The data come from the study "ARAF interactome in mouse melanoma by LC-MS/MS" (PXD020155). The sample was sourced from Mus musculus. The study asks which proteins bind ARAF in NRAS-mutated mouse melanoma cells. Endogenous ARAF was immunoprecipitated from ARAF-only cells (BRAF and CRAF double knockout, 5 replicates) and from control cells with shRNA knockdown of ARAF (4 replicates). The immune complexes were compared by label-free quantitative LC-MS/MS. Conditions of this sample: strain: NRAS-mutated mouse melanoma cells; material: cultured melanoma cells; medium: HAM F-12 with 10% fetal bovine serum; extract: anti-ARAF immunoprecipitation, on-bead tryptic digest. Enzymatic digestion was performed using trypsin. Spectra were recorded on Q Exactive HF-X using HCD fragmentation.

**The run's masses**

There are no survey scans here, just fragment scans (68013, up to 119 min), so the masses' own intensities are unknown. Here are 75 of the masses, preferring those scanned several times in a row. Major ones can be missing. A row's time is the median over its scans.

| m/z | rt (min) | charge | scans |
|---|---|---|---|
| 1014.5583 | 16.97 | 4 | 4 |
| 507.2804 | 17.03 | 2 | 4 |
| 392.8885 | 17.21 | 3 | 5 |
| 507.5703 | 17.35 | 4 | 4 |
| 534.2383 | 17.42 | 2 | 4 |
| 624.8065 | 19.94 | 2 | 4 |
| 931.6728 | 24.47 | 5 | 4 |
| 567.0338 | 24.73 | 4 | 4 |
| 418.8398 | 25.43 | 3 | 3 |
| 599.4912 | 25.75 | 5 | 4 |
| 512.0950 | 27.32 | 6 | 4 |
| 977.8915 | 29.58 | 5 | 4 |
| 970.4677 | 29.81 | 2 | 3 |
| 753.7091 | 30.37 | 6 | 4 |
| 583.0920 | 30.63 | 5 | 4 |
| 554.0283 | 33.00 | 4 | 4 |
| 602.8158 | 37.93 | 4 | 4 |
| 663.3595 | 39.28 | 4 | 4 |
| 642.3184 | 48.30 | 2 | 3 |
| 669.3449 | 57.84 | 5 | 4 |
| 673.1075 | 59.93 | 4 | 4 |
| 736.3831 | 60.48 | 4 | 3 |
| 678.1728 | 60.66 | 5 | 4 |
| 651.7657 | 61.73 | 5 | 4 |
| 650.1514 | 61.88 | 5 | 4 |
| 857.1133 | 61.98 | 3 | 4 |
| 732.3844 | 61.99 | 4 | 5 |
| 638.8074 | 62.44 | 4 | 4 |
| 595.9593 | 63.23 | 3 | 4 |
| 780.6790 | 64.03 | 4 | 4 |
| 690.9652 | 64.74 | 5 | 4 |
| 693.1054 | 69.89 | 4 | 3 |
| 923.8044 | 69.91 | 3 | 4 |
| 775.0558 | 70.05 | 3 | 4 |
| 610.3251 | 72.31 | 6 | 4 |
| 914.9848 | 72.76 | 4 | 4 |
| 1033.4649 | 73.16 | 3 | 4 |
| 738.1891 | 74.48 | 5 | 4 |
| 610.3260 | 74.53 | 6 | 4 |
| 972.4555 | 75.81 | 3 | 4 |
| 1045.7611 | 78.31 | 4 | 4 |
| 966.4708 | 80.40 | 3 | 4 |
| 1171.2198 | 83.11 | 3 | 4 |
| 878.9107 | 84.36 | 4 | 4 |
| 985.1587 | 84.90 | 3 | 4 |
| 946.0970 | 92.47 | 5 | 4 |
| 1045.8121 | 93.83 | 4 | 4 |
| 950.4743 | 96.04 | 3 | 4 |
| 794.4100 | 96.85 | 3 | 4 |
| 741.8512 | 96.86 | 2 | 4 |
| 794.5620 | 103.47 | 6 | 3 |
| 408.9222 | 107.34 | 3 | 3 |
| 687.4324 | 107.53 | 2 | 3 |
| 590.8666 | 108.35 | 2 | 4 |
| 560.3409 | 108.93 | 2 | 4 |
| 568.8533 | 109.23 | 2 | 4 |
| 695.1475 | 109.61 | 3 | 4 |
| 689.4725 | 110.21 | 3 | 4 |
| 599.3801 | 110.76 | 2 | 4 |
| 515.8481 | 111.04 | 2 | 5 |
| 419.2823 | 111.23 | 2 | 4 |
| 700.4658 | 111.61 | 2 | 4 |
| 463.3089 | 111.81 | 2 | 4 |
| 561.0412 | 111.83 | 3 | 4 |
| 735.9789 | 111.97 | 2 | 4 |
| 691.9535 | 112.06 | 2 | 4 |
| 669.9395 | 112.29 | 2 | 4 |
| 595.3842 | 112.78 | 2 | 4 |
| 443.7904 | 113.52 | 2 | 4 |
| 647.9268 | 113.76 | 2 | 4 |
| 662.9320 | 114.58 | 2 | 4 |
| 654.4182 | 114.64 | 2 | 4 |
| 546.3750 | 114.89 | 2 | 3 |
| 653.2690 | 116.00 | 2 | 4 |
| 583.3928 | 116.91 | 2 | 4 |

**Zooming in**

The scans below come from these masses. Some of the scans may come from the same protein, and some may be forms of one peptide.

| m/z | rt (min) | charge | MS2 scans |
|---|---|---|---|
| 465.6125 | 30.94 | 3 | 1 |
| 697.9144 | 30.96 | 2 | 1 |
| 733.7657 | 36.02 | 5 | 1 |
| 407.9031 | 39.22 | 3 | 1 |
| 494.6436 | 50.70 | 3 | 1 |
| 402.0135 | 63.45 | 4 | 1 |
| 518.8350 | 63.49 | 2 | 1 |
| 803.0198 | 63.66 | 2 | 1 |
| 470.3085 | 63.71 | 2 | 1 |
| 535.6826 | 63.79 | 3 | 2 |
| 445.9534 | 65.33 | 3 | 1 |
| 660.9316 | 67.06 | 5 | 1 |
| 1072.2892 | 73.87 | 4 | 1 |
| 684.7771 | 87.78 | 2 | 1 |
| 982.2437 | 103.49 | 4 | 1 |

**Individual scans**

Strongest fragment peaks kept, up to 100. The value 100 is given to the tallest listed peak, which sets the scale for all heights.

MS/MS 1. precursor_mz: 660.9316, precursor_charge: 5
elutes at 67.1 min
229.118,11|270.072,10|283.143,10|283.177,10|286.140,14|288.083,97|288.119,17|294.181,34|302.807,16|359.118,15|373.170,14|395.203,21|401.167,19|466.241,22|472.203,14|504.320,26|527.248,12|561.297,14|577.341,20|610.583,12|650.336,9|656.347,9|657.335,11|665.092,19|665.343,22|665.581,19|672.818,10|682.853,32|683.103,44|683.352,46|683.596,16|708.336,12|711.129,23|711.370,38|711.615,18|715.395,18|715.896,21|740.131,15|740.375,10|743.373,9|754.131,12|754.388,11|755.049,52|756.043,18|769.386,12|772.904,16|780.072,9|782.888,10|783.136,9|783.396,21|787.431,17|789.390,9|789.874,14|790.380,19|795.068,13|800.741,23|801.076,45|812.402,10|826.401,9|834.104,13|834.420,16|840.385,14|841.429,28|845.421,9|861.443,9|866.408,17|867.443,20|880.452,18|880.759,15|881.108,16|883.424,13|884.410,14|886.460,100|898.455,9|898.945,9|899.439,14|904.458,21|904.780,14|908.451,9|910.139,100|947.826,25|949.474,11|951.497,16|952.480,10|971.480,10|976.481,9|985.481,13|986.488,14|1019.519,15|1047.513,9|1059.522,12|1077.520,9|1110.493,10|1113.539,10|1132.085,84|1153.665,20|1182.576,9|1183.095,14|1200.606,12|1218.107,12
Labelled peaks: [(294.181, "y2"), (504.320, "y4"), (787.431, "y7"), (1153.665, "y10"), (577.341, "y10²⁺"), (715.395, "y12²⁺"), (772.904, "y13²⁺"), (841.429, "y14²⁺"), (561.297, "y14³⁺"), (898.945, "y15²⁺"), (1019.519, "y17²⁺"), (1132.085, "y19²⁺"), (755.049, "y19³⁺"), (1200.606, "y20²⁺"), (800.741, "y20³⁺"), (867.443, "y22³⁺"), (886.460, "y23³⁺"), (910.139, "y24³⁺"), (947.826, "y25³⁺"), (288.119, "b3"), (883.424, "b10-H2O"), (657.335, "precursor-H2O⁵⁺"), (286.140, "internal-GDL"), (288.083, "internal-DGD"), (359.118, "internal-ADGD"), (395.203, "internal-GTVH"), (401.167, "internal-DGDL"), (715.896, "y12²⁺ M+1"), (801.076, "y20³⁺ M+1")]
Candidate sequences:
#1 TADGDLAGTVHPQLQDHDFEPLRPGEPIFK (prob. 99%)
From: N-acyl-aromatic-L-amino acid amidohydrolase (carboxylate-forming) (Acy3, Q91XE4)

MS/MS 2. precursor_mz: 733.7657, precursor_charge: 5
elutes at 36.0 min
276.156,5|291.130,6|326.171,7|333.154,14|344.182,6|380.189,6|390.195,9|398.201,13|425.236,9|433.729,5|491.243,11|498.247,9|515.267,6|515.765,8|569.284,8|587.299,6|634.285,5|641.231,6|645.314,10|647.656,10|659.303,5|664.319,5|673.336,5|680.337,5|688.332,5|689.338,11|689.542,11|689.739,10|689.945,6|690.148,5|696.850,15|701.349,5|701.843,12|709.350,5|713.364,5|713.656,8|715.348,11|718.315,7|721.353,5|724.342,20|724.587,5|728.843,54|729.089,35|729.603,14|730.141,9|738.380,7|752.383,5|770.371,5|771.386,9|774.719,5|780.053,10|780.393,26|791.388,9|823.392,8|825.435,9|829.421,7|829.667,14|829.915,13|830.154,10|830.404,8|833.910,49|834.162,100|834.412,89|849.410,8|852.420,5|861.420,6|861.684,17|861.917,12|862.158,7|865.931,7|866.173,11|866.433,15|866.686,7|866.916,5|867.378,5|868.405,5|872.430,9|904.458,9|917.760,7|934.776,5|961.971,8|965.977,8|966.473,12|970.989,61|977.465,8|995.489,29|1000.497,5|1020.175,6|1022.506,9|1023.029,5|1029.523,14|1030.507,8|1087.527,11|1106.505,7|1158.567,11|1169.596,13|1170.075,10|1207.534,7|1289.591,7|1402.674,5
Labelled peaks: [(276.156, "y2"), (771.386, "y6"), (872.430, "y7"), (1000.497, "y8"), (1087.527, "y9"), (1158.567, "y10"), (1289.591, "y11"), (645.314, "y11²⁺"), (1402.674, "y12"), (701.843, "y12²⁺"), (970.989, "y18²⁺"), (647.656, "y18³⁺"), (709.350, "y20³⁺"), (1169.596, "y22²⁺"), (780.053, "y22³⁺"), (333.154, "b3"), (673.336, "b6"), (664.319, "b12²⁺"), (770.371, "b14²⁺"), (791.388, "y14-NH3²⁺"), (834.412, "y15-H2O²⁺"), (961.971, "y18-H2O²⁺"), (752.383, "b7-H2O"), (398.201, "internal-PTAQ"), (780.393, "y22³⁺ M+1")]
Candidate sequences:
#1 GFQPSRPTAQQEPDGKPASSPVIMASQTTHKEEK (prob. 90%)
From: Coatomer subunit beta' (Copb2, O55029)

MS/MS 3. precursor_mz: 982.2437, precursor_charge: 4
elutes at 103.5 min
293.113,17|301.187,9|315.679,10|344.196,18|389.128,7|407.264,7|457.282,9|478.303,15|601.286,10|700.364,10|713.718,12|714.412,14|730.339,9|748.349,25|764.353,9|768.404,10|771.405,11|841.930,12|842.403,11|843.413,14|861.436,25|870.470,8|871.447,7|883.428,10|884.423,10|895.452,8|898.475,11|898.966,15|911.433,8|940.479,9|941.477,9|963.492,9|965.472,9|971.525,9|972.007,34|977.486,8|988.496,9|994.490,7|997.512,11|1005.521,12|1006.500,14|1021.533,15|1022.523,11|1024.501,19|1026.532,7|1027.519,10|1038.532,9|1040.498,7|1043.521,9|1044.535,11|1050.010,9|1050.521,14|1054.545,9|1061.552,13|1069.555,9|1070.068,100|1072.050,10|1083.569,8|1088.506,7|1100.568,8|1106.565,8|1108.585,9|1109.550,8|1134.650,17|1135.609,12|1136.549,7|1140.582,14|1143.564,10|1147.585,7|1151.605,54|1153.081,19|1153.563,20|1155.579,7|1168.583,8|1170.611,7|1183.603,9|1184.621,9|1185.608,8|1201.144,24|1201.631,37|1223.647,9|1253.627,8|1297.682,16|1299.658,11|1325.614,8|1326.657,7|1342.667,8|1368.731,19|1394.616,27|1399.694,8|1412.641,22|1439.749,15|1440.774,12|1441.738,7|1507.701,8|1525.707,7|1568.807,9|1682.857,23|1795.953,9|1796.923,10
Labelled peaks: [(407.264, "y3"), (478.303, "y4"), (1134.650, "y9"), (1297.682, "y10"), (1368.731, "y11"), (1439.749, "y12"), (1568.807, "y13"), (1682.857, "y14"), (841.930, "y14²⁺"), (1795.953, "y15"), (898.475, "y15²⁺"), (972.007, "y16²⁺"), (1021.533, "y17²⁺"), (1070.068, "y18²⁺"), (713.718, "y18³⁺"), (1151.605, "y19²⁺"), (1201.144, "y20²⁺"), (1022.523, "y26³⁺"), (895.452, "y31⁴⁺"), (748.349, "b7"), (861.436, "b8"), (1024.501, "b9"), (1153.563, "b10"), (1325.614, "b12"), (1412.641, "b13"), (1525.707, "b14"), (963.492, "y16-NH3²⁺"), (1061.552, "y18-NH3²⁺"), (730.339, "b7-H2O"), (843.413, "b8-H2O"), (1006.500, "b9-H2O"), (1394.616, "b13-H2O"), (1507.701, "b14-H2O"), (293.113, "internal-YE"), (344.196, "internal-PVF"), (389.128, "internal-SGED"), (457.282, "internal-PVFI"), (700.364, "internal-PVFINE")]
Candidate sequences:
#1 LFSGEDVLYEGDSIVYPVFINEAAYYEKHVAFLK (prob. 99%)
From: N-acyl-aromatic-L-amino acid amidohydrolase (carboxylate-forming) (Acy3, Q91XE4)

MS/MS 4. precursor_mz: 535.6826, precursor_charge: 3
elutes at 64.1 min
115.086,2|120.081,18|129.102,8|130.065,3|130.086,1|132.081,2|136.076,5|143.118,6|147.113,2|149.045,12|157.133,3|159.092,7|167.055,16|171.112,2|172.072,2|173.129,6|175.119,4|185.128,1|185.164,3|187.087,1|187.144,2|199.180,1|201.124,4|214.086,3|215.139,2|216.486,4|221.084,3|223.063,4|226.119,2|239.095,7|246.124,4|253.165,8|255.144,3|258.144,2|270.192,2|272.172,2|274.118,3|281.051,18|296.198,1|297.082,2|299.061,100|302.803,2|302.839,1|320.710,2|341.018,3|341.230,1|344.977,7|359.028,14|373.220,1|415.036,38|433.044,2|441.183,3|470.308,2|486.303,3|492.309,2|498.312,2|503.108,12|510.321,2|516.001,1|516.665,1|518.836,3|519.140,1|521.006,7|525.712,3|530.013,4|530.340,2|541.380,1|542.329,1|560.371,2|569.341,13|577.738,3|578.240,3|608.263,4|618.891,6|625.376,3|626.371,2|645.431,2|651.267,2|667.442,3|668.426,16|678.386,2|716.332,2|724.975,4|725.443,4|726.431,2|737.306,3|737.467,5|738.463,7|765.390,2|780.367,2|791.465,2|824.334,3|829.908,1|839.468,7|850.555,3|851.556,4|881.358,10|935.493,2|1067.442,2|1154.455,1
Labelled peaks: [(175.119, "y1"), (272.172, "y2"), (373.220, "y3"), (486.303, "y4"), (518.836, "y9²⁺"), (618.891, "y11²⁺"), (668.426, "y12²⁺"), (270.192, "b2"), (470.308, "b4"), (737.467, "b7"), (850.555, "b8"), (560.371, "b10²⁺"), (667.442, "b12²⁺"), (255.144, "y2-NH3"), (625.376, "y5-NH3"), (738.463, "y6-NH3"), (510.321, "y9-NH3²⁺"), (253.165, "b2-NH3")]
Candidate sequences:
#1 IRVTVPALLRLTPR (prob. 99%)
From: N-acyl-aromatic-L-amino acid amidohydrolase (carboxylate-forming) (Acy3, Q91XE4)

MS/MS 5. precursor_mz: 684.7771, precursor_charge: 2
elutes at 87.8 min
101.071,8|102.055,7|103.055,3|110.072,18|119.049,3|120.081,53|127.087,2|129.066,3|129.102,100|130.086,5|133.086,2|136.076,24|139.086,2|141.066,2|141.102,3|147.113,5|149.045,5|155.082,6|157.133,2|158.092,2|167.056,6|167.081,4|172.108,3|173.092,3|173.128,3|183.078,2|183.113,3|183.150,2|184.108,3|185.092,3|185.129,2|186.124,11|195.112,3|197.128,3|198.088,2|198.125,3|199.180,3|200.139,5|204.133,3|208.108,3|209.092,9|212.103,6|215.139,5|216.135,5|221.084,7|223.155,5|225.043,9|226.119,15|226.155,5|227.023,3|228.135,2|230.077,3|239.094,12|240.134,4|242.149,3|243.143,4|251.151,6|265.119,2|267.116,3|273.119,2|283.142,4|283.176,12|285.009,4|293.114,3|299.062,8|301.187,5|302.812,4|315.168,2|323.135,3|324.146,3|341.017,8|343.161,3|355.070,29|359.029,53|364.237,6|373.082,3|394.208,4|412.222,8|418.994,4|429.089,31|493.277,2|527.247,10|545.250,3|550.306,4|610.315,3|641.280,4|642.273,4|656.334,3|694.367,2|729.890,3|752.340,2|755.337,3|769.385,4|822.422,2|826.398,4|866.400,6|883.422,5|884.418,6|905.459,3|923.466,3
Labelled peaks: no assignments
Candidate sequences: no confident match

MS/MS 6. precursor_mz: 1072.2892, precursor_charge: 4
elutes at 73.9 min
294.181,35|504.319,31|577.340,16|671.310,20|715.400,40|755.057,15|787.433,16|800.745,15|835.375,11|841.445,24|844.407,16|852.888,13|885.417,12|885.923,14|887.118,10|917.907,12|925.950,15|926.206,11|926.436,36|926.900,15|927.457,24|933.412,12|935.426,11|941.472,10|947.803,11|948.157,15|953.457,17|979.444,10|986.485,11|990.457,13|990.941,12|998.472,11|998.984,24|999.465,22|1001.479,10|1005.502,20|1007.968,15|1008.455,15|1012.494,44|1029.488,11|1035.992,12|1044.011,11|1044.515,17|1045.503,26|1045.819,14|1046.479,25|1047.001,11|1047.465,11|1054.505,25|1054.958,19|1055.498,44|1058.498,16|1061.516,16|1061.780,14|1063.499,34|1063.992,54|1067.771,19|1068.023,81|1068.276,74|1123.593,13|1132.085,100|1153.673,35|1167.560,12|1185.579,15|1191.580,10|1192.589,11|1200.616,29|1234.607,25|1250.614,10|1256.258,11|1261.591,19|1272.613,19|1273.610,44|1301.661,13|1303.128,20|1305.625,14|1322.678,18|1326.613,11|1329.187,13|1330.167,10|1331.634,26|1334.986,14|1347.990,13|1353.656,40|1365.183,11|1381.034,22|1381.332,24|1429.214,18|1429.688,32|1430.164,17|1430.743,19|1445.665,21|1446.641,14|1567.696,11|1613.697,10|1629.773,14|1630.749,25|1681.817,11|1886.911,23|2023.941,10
Compared with scan 1, the neutral mass is about 985.51 Da heavier. Recurring here: scan 1's y10, y10²⁺, y12²⁺, y14²⁺, y19²⁺, y19³⁺, y20²⁺ and y20³⁺. Moved by the same mass: that scan's b3 to 1273.610 (b12 here).
Labelled peaks: [(294.181, "y2"), (504.319, "y4"), (787.433, "y7"), (1153.673, "y10"), (577.340, "y10²⁺"), (715.400, "y12²⁺"), (841.445, "y14²⁺"), (1132.085, "y19²⁺"), (755.057, "y19³⁺"), (1200.616, "y20²⁺"), (800.745, "y20³⁺"), (1329.187, "y23²⁺"), (1272.613, "y34³⁺"), (1353.656, "y37³⁺"), (1273.610, "b12"), (1445.665, "b14"), (1629.773, "b16"), (1886.911, "b19"), (1012.494, "b20²⁺"), (1303.128, "b25²⁺"), (1261.591, "b35³⁺"), (1331.634, "b37³⁺"), (1191.580, "y20-H2O²⁺"), (885.417, "b18-H2O²⁺"), (885.923, "b18-NH3²⁺"), (1067.771, "precursor-H2O⁴⁺"), (1068.023, "precursor-NH3⁴⁺"), (1068.276, "precursor-NH3⁴⁺ M+1")]
Candidate sequences:
#1 NLGSVDFPRTADGDLAGTVHPQLQDHDFEPLRPGEPIFK (prob. 90%)
From: N-acyl-aromatic-L-amino acid amidohydrolase (carboxylate-forming) (Acy3, Q91XE4)

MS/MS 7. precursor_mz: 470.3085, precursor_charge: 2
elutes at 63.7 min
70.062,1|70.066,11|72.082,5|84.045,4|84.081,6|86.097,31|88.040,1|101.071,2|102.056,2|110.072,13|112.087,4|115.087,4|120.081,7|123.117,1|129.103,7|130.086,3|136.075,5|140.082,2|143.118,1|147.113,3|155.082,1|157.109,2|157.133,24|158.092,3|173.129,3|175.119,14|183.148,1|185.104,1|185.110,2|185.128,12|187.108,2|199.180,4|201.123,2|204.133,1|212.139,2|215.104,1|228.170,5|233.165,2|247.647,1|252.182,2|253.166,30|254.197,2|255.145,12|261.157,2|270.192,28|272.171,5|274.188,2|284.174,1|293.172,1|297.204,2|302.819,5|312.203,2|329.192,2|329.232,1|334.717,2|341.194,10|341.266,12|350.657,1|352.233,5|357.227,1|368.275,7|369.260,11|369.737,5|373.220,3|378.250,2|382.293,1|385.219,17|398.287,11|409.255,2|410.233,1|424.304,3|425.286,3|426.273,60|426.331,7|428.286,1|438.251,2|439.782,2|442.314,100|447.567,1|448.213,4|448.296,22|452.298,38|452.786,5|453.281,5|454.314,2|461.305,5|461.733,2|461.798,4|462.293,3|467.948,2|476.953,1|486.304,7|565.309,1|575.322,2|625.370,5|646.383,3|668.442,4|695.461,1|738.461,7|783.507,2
Against scan 4, the neutral mass is about 665.42 Da lighter. Recurring here: scan 4's y1, y2, y3 and y4. Shifted by that mass: that scan's b8 to 185.128 (b2 here).
Labelled peaks: [(175.119, "y1"), (272.171, "y2"), (373.220, "y3"), (486.304, "y4"), (378.250, "y6²⁺"), (185.128, "b2"), (454.314, "b4"), (668.442, "b6"), (157.109, "y1-H2O"), (158.092, "y1-NH3"), (255.145, "y2-NH3"), (738.461, "y6-NH3"), (369.737, "y6-NH3²⁺"), (426.273, "y7-NH3²⁺"), (157.133, "a2"), (461.305, "precursor-H2O²⁺"), (461.798, "precursor-NH3²⁺"), (70.066, "immonium P"), (86.097, "immonium L/I"), (112.087, "immonium R-NH3")]
Candidate sequences:
#1 ALLRLTPR (prob. 95%)
From: N-acyl-aromatic-L-amino acid amidohydrolase (carboxylate-forming) (Acy3, Q91XE4)

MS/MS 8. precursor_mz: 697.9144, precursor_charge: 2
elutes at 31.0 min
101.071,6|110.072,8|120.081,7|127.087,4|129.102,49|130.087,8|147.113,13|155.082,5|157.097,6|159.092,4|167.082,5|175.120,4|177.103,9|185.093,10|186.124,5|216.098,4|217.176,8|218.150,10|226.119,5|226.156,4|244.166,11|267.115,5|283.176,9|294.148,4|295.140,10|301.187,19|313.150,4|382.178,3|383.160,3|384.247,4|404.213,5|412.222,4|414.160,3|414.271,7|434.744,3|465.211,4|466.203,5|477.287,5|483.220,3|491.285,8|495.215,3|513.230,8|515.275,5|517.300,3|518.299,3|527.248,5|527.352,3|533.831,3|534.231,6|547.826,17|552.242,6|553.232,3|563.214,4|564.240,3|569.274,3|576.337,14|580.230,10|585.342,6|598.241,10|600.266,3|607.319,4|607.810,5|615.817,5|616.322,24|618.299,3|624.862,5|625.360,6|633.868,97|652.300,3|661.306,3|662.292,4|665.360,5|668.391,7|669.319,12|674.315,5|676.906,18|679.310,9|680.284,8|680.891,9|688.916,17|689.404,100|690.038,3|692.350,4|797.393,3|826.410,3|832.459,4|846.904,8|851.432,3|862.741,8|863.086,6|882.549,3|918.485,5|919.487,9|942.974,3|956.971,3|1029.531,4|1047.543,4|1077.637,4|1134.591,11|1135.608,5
Labelled peaks: [(147.113, "y1"), (244.166, "y2"), (301.187, "y3"), (414.271, "y4"), (527.352, "y5"), (882.549, "y8"), (384.247, "b3"), (434.744, "b7²⁺"), (491.285, "b8²⁺"), (547.826, "b9²⁺"), (576.337, "b10²⁺"), (624.862, "b11²⁺"), (129.102, "y1-H2O"), (130.087, "y1-NH3"), (226.156, "y2-H2O"), (283.176, "y3-H2O"), (688.916, "precursor-H2O²⁺"), (689.404, "precursor-NH3²⁺"), (101.071, "immonium Q"), (625.360, "b11²⁺ M+1")]
Candidate sequences:
#1 RARELNQLLGPK (prob. 99%)
From: N-acyl-aromatic-L-amino acid amidohydrolase (carboxylate-forming) (Acy3, Q91XE4)

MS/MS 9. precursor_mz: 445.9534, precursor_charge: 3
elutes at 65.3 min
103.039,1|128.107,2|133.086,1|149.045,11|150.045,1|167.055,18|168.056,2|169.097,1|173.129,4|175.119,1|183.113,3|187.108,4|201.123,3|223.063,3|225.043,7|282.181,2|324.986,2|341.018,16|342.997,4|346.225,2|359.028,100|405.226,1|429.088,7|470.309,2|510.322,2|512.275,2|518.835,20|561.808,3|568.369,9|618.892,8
Compared with scan 4, the neutral mass is about 269.19 Da lighter. The peaks in common include that scan's y1, y9²⁺ and y11²⁺. Moved by the same mass: that scan's b4 to 201.123 (b2 here).
Labelled peaks: [(175.119, "y1"), (470.309, "y8²⁺"), (518.835, "y9²⁺"), (346.225, "y9³⁺"), (568.369, "y10²⁺"), (618.892, "y11²⁺"), (201.123, "b2"), (510.322, "y9-NH3²⁺"), (183.113, "b2-H2O"), (282.181, "b3-H2O"), (173.129, "a2")]
Candidate sequences:
#1 VTVPALLRLTPR (prob. 90%)
From: N-acyl-aromatic-L-amino acid amidohydrolase (carboxylate-forming) (Acy3, Q91XE4)

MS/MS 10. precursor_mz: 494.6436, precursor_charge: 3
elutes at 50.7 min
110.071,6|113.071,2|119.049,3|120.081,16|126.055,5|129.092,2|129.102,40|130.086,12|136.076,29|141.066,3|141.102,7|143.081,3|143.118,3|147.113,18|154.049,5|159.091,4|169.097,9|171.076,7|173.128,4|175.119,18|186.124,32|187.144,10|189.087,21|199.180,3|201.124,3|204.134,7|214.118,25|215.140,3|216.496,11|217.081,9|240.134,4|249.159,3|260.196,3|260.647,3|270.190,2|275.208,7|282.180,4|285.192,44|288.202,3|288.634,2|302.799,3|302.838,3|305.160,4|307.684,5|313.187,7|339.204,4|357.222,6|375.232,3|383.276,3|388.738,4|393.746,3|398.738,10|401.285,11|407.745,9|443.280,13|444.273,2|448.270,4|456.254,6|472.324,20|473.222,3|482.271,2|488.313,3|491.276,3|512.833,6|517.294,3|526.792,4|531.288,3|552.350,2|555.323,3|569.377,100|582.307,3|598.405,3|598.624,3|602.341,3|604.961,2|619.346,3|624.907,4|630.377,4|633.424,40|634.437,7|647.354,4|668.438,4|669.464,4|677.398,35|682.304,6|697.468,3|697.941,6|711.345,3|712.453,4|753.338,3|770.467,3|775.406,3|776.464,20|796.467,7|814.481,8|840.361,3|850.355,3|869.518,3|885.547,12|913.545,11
Labelled peaks: [(175.119, "y1"), (288.202, "y2"), (401.285, "y3"), (472.324, "y4"), (569.377, "y5"), (285.192, "y5²⁺"), (668.438, "y6"), (512.833, "y9²⁺"), (633.424, "y11²⁺"), (697.941, "y12²⁺"), (217.081, "b2"), (307.684, "b5²⁺"), (357.222, "b6²⁺"), (814.481, "b7"), (407.745, "b7²⁺"), (913.545, "b8"), (270.190, "y2-H2O"), (383.276, "y3-H2O"), (552.350, "y5-NH3"), (624.907, "y11-NH3²⁺"), (796.467, "b7-H2O"), (398.738, "b7-H2O²⁺"), (448.270, "b8-H2O²⁺"), (189.087, "a2"), (885.547, "a8"), (141.102, "internal-PA-CO"), (169.097, "internal-PA"), (173.128, "internal-VT-CO"), (201.124, "internal-VT"), (282.180, "internal-PAL")]
Candidate sequences:
#1 SEKIRVTVPALLR (prob. 99%)
From: N-acyl-aromatic-L-amino acid amidohydrolase (carboxylate-forming) (Acy3, Q91XE4)

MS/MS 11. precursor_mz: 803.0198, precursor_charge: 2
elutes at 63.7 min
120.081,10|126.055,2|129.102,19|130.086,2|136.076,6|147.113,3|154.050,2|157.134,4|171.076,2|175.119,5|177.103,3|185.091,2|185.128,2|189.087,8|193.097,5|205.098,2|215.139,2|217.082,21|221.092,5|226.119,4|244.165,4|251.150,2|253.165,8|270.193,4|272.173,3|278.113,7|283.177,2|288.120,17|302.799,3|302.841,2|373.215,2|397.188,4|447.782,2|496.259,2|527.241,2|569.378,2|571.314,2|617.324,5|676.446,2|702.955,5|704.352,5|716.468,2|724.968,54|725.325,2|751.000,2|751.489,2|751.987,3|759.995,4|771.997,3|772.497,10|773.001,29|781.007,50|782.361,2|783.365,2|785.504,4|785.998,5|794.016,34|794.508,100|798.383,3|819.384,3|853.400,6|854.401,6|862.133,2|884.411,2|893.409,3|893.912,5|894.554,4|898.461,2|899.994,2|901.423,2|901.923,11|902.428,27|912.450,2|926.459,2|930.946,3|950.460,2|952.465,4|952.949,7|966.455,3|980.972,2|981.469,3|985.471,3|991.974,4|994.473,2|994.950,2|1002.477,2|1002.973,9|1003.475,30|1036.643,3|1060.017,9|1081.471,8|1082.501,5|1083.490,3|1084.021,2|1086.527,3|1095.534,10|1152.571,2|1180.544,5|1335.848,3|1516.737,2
The same neutral mass as scan 4, in a different charge state and at about the same time. Recurring here: that scan's b2, y1, y2 and y3.
Labelled peaks: [(175.119, "y1"), (272.173, "y2"), (373.215, "y3"), (1335.848, "y12"), (270.193, "b2"), (569.378, "b5"), (253.165, "b2-NH3"), (794.016, "precursor-H2O²⁺"), (794.508, "precursor-NH3²⁺")]
Candidate sequences:
#1 IRVTVPALLRLTPR (prob. 90%)
From: N-acyl-aromatic-L-amino acid amidohydrolase (carboxylate-forming) (Acy3, Q91XE4)

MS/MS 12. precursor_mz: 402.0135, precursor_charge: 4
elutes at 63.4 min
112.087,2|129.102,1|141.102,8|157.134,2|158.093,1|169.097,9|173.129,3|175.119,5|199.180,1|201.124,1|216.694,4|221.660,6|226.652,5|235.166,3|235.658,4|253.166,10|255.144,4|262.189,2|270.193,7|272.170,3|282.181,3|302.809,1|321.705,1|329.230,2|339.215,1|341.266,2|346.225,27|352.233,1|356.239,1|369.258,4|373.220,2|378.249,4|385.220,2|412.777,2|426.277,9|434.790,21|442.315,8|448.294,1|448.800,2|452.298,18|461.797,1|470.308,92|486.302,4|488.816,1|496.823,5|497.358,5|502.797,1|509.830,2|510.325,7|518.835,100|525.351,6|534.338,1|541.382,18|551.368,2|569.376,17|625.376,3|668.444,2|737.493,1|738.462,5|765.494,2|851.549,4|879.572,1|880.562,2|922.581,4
Same neutral mass as scan 11, in a different charge state and at about the same time. The peaks in common include scan 11's b2, b5, y1, y2 and y3.
Labelled peaks: [(175.119, "y1"), (272.170, "y2"), (373.220, "y3"), (486.302, "y4"), (321.705, "y5²⁺"), (378.249, "y6²⁺"), (434.790, "y7²⁺"), (518.835, "y9²⁺"), (346.225, "y9³⁺"), (270.193, "b2"), (369.258, "b3"), (470.308, "b4"), (235.658, "b4²⁺"), (569.376, "b5"), (158.093, "y1-NH3"), (255.144, "y2-NH3"), (625.376, "y5-NH3"), (738.462, "y6-NH3"), (851.549, "y7-NH3"), (426.277, "y7-NH3²⁺"), (922.581, "y8-NH3"), (461.797, "y8-NH3²⁺"), (509.830, "y9-H2O²⁺"), (510.325, "y9-NH3²⁺"), (253.166, "b2-NH3"), (352.233, "b3-NH3"), (452.298, "b4-H2O"), (226.652, "b4-H2O²⁺"), (551.368, "b5-H2O"), (341.266, "a3"), (442.315, "a4"), (541.382, "a5"), (141.102, "internal-PA-CO"), (169.097, "internal-PA"), (173.129, "internal-VT-CO"), (201.124, "internal-VT"), (282.181, "internal-PAL"), (112.087, "immonium R-NH3")]
Candidate sequences:
#1 IRVTVPALLRLTPR (prob. 99%)
From: N-acyl-aromatic-L-amino acid amidohydrolase (carboxylate-forming) (Acy3, Q91XE4)

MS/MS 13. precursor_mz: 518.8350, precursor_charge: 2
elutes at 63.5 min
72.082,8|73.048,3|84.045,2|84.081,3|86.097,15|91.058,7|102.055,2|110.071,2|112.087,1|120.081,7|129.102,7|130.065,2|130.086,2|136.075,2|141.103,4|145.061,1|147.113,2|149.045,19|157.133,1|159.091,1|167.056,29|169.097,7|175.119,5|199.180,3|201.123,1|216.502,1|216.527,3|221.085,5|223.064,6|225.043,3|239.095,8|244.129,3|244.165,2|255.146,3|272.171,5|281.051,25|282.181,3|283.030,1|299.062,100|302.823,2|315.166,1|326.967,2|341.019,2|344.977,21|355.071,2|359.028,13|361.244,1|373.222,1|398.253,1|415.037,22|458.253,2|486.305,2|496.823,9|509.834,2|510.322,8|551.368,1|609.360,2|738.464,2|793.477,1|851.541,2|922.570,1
Compared with scan 7, the neutral mass is about 97.05 Da heavier. The peaks in common include that scan's y1, y2, y3 and y4. Shifted by that mass: that scan's b2 to 282.181 (b3 here), b4 to 551.368 (b5 here).
Labelled peaks: [(175.119, "y1"), (272.171, "y2"), (373.222, "y3"), (486.305, "y4"), (169.097, "b2"), (282.181, "b3"), (551.368, "b5"), (255.146, "y2-NH3"), (738.464, "y6-NH3"), (851.541, "y7-NH3"), (141.103, "a2"), (509.834, "precursor-H2O²⁺"), (510.322, "precursor-NH3²⁺"), (86.097, "immonium L/I"), (112.087, "immonium R-NH3")]
Candidate sequences:
#1 PALLRLTPR (prob. 90%)
From: N-acyl-aromatic-L-amino acid amidohydrolase (carboxylate-forming) (Acy3, Q91XE4)

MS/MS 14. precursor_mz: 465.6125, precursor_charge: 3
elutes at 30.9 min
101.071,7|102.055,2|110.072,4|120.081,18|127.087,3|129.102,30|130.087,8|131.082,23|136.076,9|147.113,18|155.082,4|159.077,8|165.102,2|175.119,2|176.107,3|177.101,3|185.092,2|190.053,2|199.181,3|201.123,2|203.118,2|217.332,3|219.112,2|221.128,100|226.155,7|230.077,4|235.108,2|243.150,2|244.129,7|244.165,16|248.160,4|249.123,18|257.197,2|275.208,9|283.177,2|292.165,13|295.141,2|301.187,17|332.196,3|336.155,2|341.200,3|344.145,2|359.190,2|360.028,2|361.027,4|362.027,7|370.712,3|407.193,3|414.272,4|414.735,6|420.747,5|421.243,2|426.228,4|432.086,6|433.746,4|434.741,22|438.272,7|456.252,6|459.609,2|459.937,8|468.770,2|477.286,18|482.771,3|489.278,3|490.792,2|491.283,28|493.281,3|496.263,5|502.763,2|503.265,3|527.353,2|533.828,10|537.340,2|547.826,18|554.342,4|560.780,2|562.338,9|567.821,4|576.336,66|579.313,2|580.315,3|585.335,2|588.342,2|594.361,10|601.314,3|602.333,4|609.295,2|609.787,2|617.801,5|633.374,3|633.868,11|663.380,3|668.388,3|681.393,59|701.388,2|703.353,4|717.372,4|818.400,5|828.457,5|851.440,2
The same neutral mass as scan 8, at another charge and at about the same time. The peaks in common include scan 8's b8²⁺, b9²⁺, b10²⁺, y1, y2, y3, y4 and y5.
Labelled peaks: [(147.113, "y1"), (244.165, "y2"), (301.187, "y3"), (414.272, "y4"), (527.353, "y5"), (370.712, "b6²⁺"), (434.741, "b7²⁺"), (491.283, "b8²⁺"), (547.826, "b9²⁺"), (576.336, "b10²⁺"), (129.102, "y1-H2O"), (130.087, "y1-NH3"), (226.155, "y2-H2O"), (283.177, "y3-H2O"), (496.263, "b4-NH3"), (426.228, "b7-NH3²⁺"), (482.771, "b8-NH3²⁺"), (567.821, "b10-NH3²⁺"), (459.609, "precursor-H2O³⁺"), (459.937, "precursor-NH3³⁺"), (101.071, "immonium Q"), (102.055, "immonium E")]
Candidate sequences:
#1 RARELNQLLGPK (prob. 99%)
From: N-acyl-aromatic-L-amino acid amidohydrolase (carboxylate-forming) (Acy3, Q91XE4)

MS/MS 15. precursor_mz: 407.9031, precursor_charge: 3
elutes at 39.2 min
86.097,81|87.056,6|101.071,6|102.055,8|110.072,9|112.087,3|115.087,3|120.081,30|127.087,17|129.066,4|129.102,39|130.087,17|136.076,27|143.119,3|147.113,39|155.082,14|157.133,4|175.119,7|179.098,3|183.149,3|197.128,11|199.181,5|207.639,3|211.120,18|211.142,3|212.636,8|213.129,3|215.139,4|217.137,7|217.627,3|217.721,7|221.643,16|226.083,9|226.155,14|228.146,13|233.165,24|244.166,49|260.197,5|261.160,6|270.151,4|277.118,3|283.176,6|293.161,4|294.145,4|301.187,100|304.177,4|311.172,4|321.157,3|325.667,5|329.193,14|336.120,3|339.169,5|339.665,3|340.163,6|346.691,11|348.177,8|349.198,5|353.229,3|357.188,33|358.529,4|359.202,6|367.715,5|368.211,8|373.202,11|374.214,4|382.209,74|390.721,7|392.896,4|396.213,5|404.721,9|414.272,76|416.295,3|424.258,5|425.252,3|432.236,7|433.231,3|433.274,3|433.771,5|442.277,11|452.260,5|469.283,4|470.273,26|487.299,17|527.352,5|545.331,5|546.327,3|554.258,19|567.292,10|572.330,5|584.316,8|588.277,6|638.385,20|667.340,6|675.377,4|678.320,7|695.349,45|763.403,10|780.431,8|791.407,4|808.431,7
Compared with scan 8, this peptide measures about 173.13 Da lighter. The peaks in common include scan 8's y1, y2, y3, y4 and y5. Moved by the same mass, divided by the ion's charge: that scan's b7²⁺ to 348.177 (b6²⁺ here), b8²⁺ to 404.721 (b7²⁺ here).
Labelled peaks: [(147.113, "y1"), (244.166, "y2"), (301.187, "y3"), (414.272, "y4"), (207.639, "y4²⁺"), (527.352, "y5"), (638.385, "y6"), (228.146, "b2"), (357.188, "b3"), (179.098, "b3²⁺"), (470.273, "b4"), (584.316, "b5"), (695.349, "b6"), (348.177, "b6²⁺"), (808.431, "b7"), (404.721, "b7²⁺"), (129.102, "y1-H2O"), (130.087, "y1-NH3"), (226.155, "y2-H2O"), (283.176, "y3-H2O"), (211.120, "b2-NH3"), (340.163, "b3-NH3"), (452.260, "b4-H2O"), (567.292, "b5-NH3"), (678.320, "b6-NH3"), (339.169, "b6-H2O²⁺"), (339.665, "b6-NH3²⁺"), (791.407, "b7-NH3"), (329.193, "a3"), (442.277, "a4"), (780.431, "a7"), (127.087, "internal-GP-CO"), (155.082, "internal-GP"), (226.083, "internal-NQ[-17.0265]"), (86.097, "immonium L/I"), (87.056, "immonium N"), (102.055, "immonium E"), (112.087, "immonium R-NH3")]
Candidate sequences:
#1 ARELNQ[-17.0265]LLGPK (prob. 55%)
#2 ARELN[-17.0265]QLLGPK (prob. 30%)
From: N-acyl-aromatic-L-amino acid amidohydrolase (carboxylate-forming) (Acy3, Q91XE4)

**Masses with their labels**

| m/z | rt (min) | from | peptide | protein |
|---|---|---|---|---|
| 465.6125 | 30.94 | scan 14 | RARELNQLLGPK | Acy3 |
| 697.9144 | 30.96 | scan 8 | RARELNQLLGPK | Acy3 |
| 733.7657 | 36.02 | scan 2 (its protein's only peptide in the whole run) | GFQPSRPTAQQEPDGKPASSPVIMASQTTHKEEK | Copb2 (rests on one peptide) |
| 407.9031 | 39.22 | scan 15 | ARELNQ[-17.0265]LLGPK (site uncertain) | Acy3 |
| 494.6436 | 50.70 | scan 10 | SEKIRVTVPALLR | Acy3 |
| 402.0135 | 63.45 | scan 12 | IRVTVPALLRLTPR | Acy3 |
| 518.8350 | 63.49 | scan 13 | PALLRLTPR | Acy3 |
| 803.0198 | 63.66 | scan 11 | IRVTVPALLRLTPR | Acy3 |
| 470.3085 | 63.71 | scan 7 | ALLRLTPR | Acy3 |
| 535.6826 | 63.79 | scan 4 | IRVTVPALLRLTPR | Acy3 |
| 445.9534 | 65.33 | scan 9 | VTVPALLRLTPR | Acy3 |
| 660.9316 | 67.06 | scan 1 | TADGDLAGTVHPQLQDHDFEPLRPGEPIFK | Acy3 |
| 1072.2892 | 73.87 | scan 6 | NLGSVDFPRTADGDLAGTVHPQLQDHDFEPLRPGEPIFK | Acy3 |
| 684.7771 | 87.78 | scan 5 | unlabelled | - |
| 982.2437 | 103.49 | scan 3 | LFSGEDVLYEGDSIVYPVFINEAAYYEKHVAFLK | Acy3 |

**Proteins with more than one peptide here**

- Scans 1, 3, 4, 6, 7, 8, 9, 10, 11, 12, 13, 14 and 15: 10 peptides of N-acyl-aromatic-L-amino acid amidohydrolase (carboxylate-forming) (Acy3, Q91XE4). These scans cover residues 92-103 and 224-313 of its 318 residues.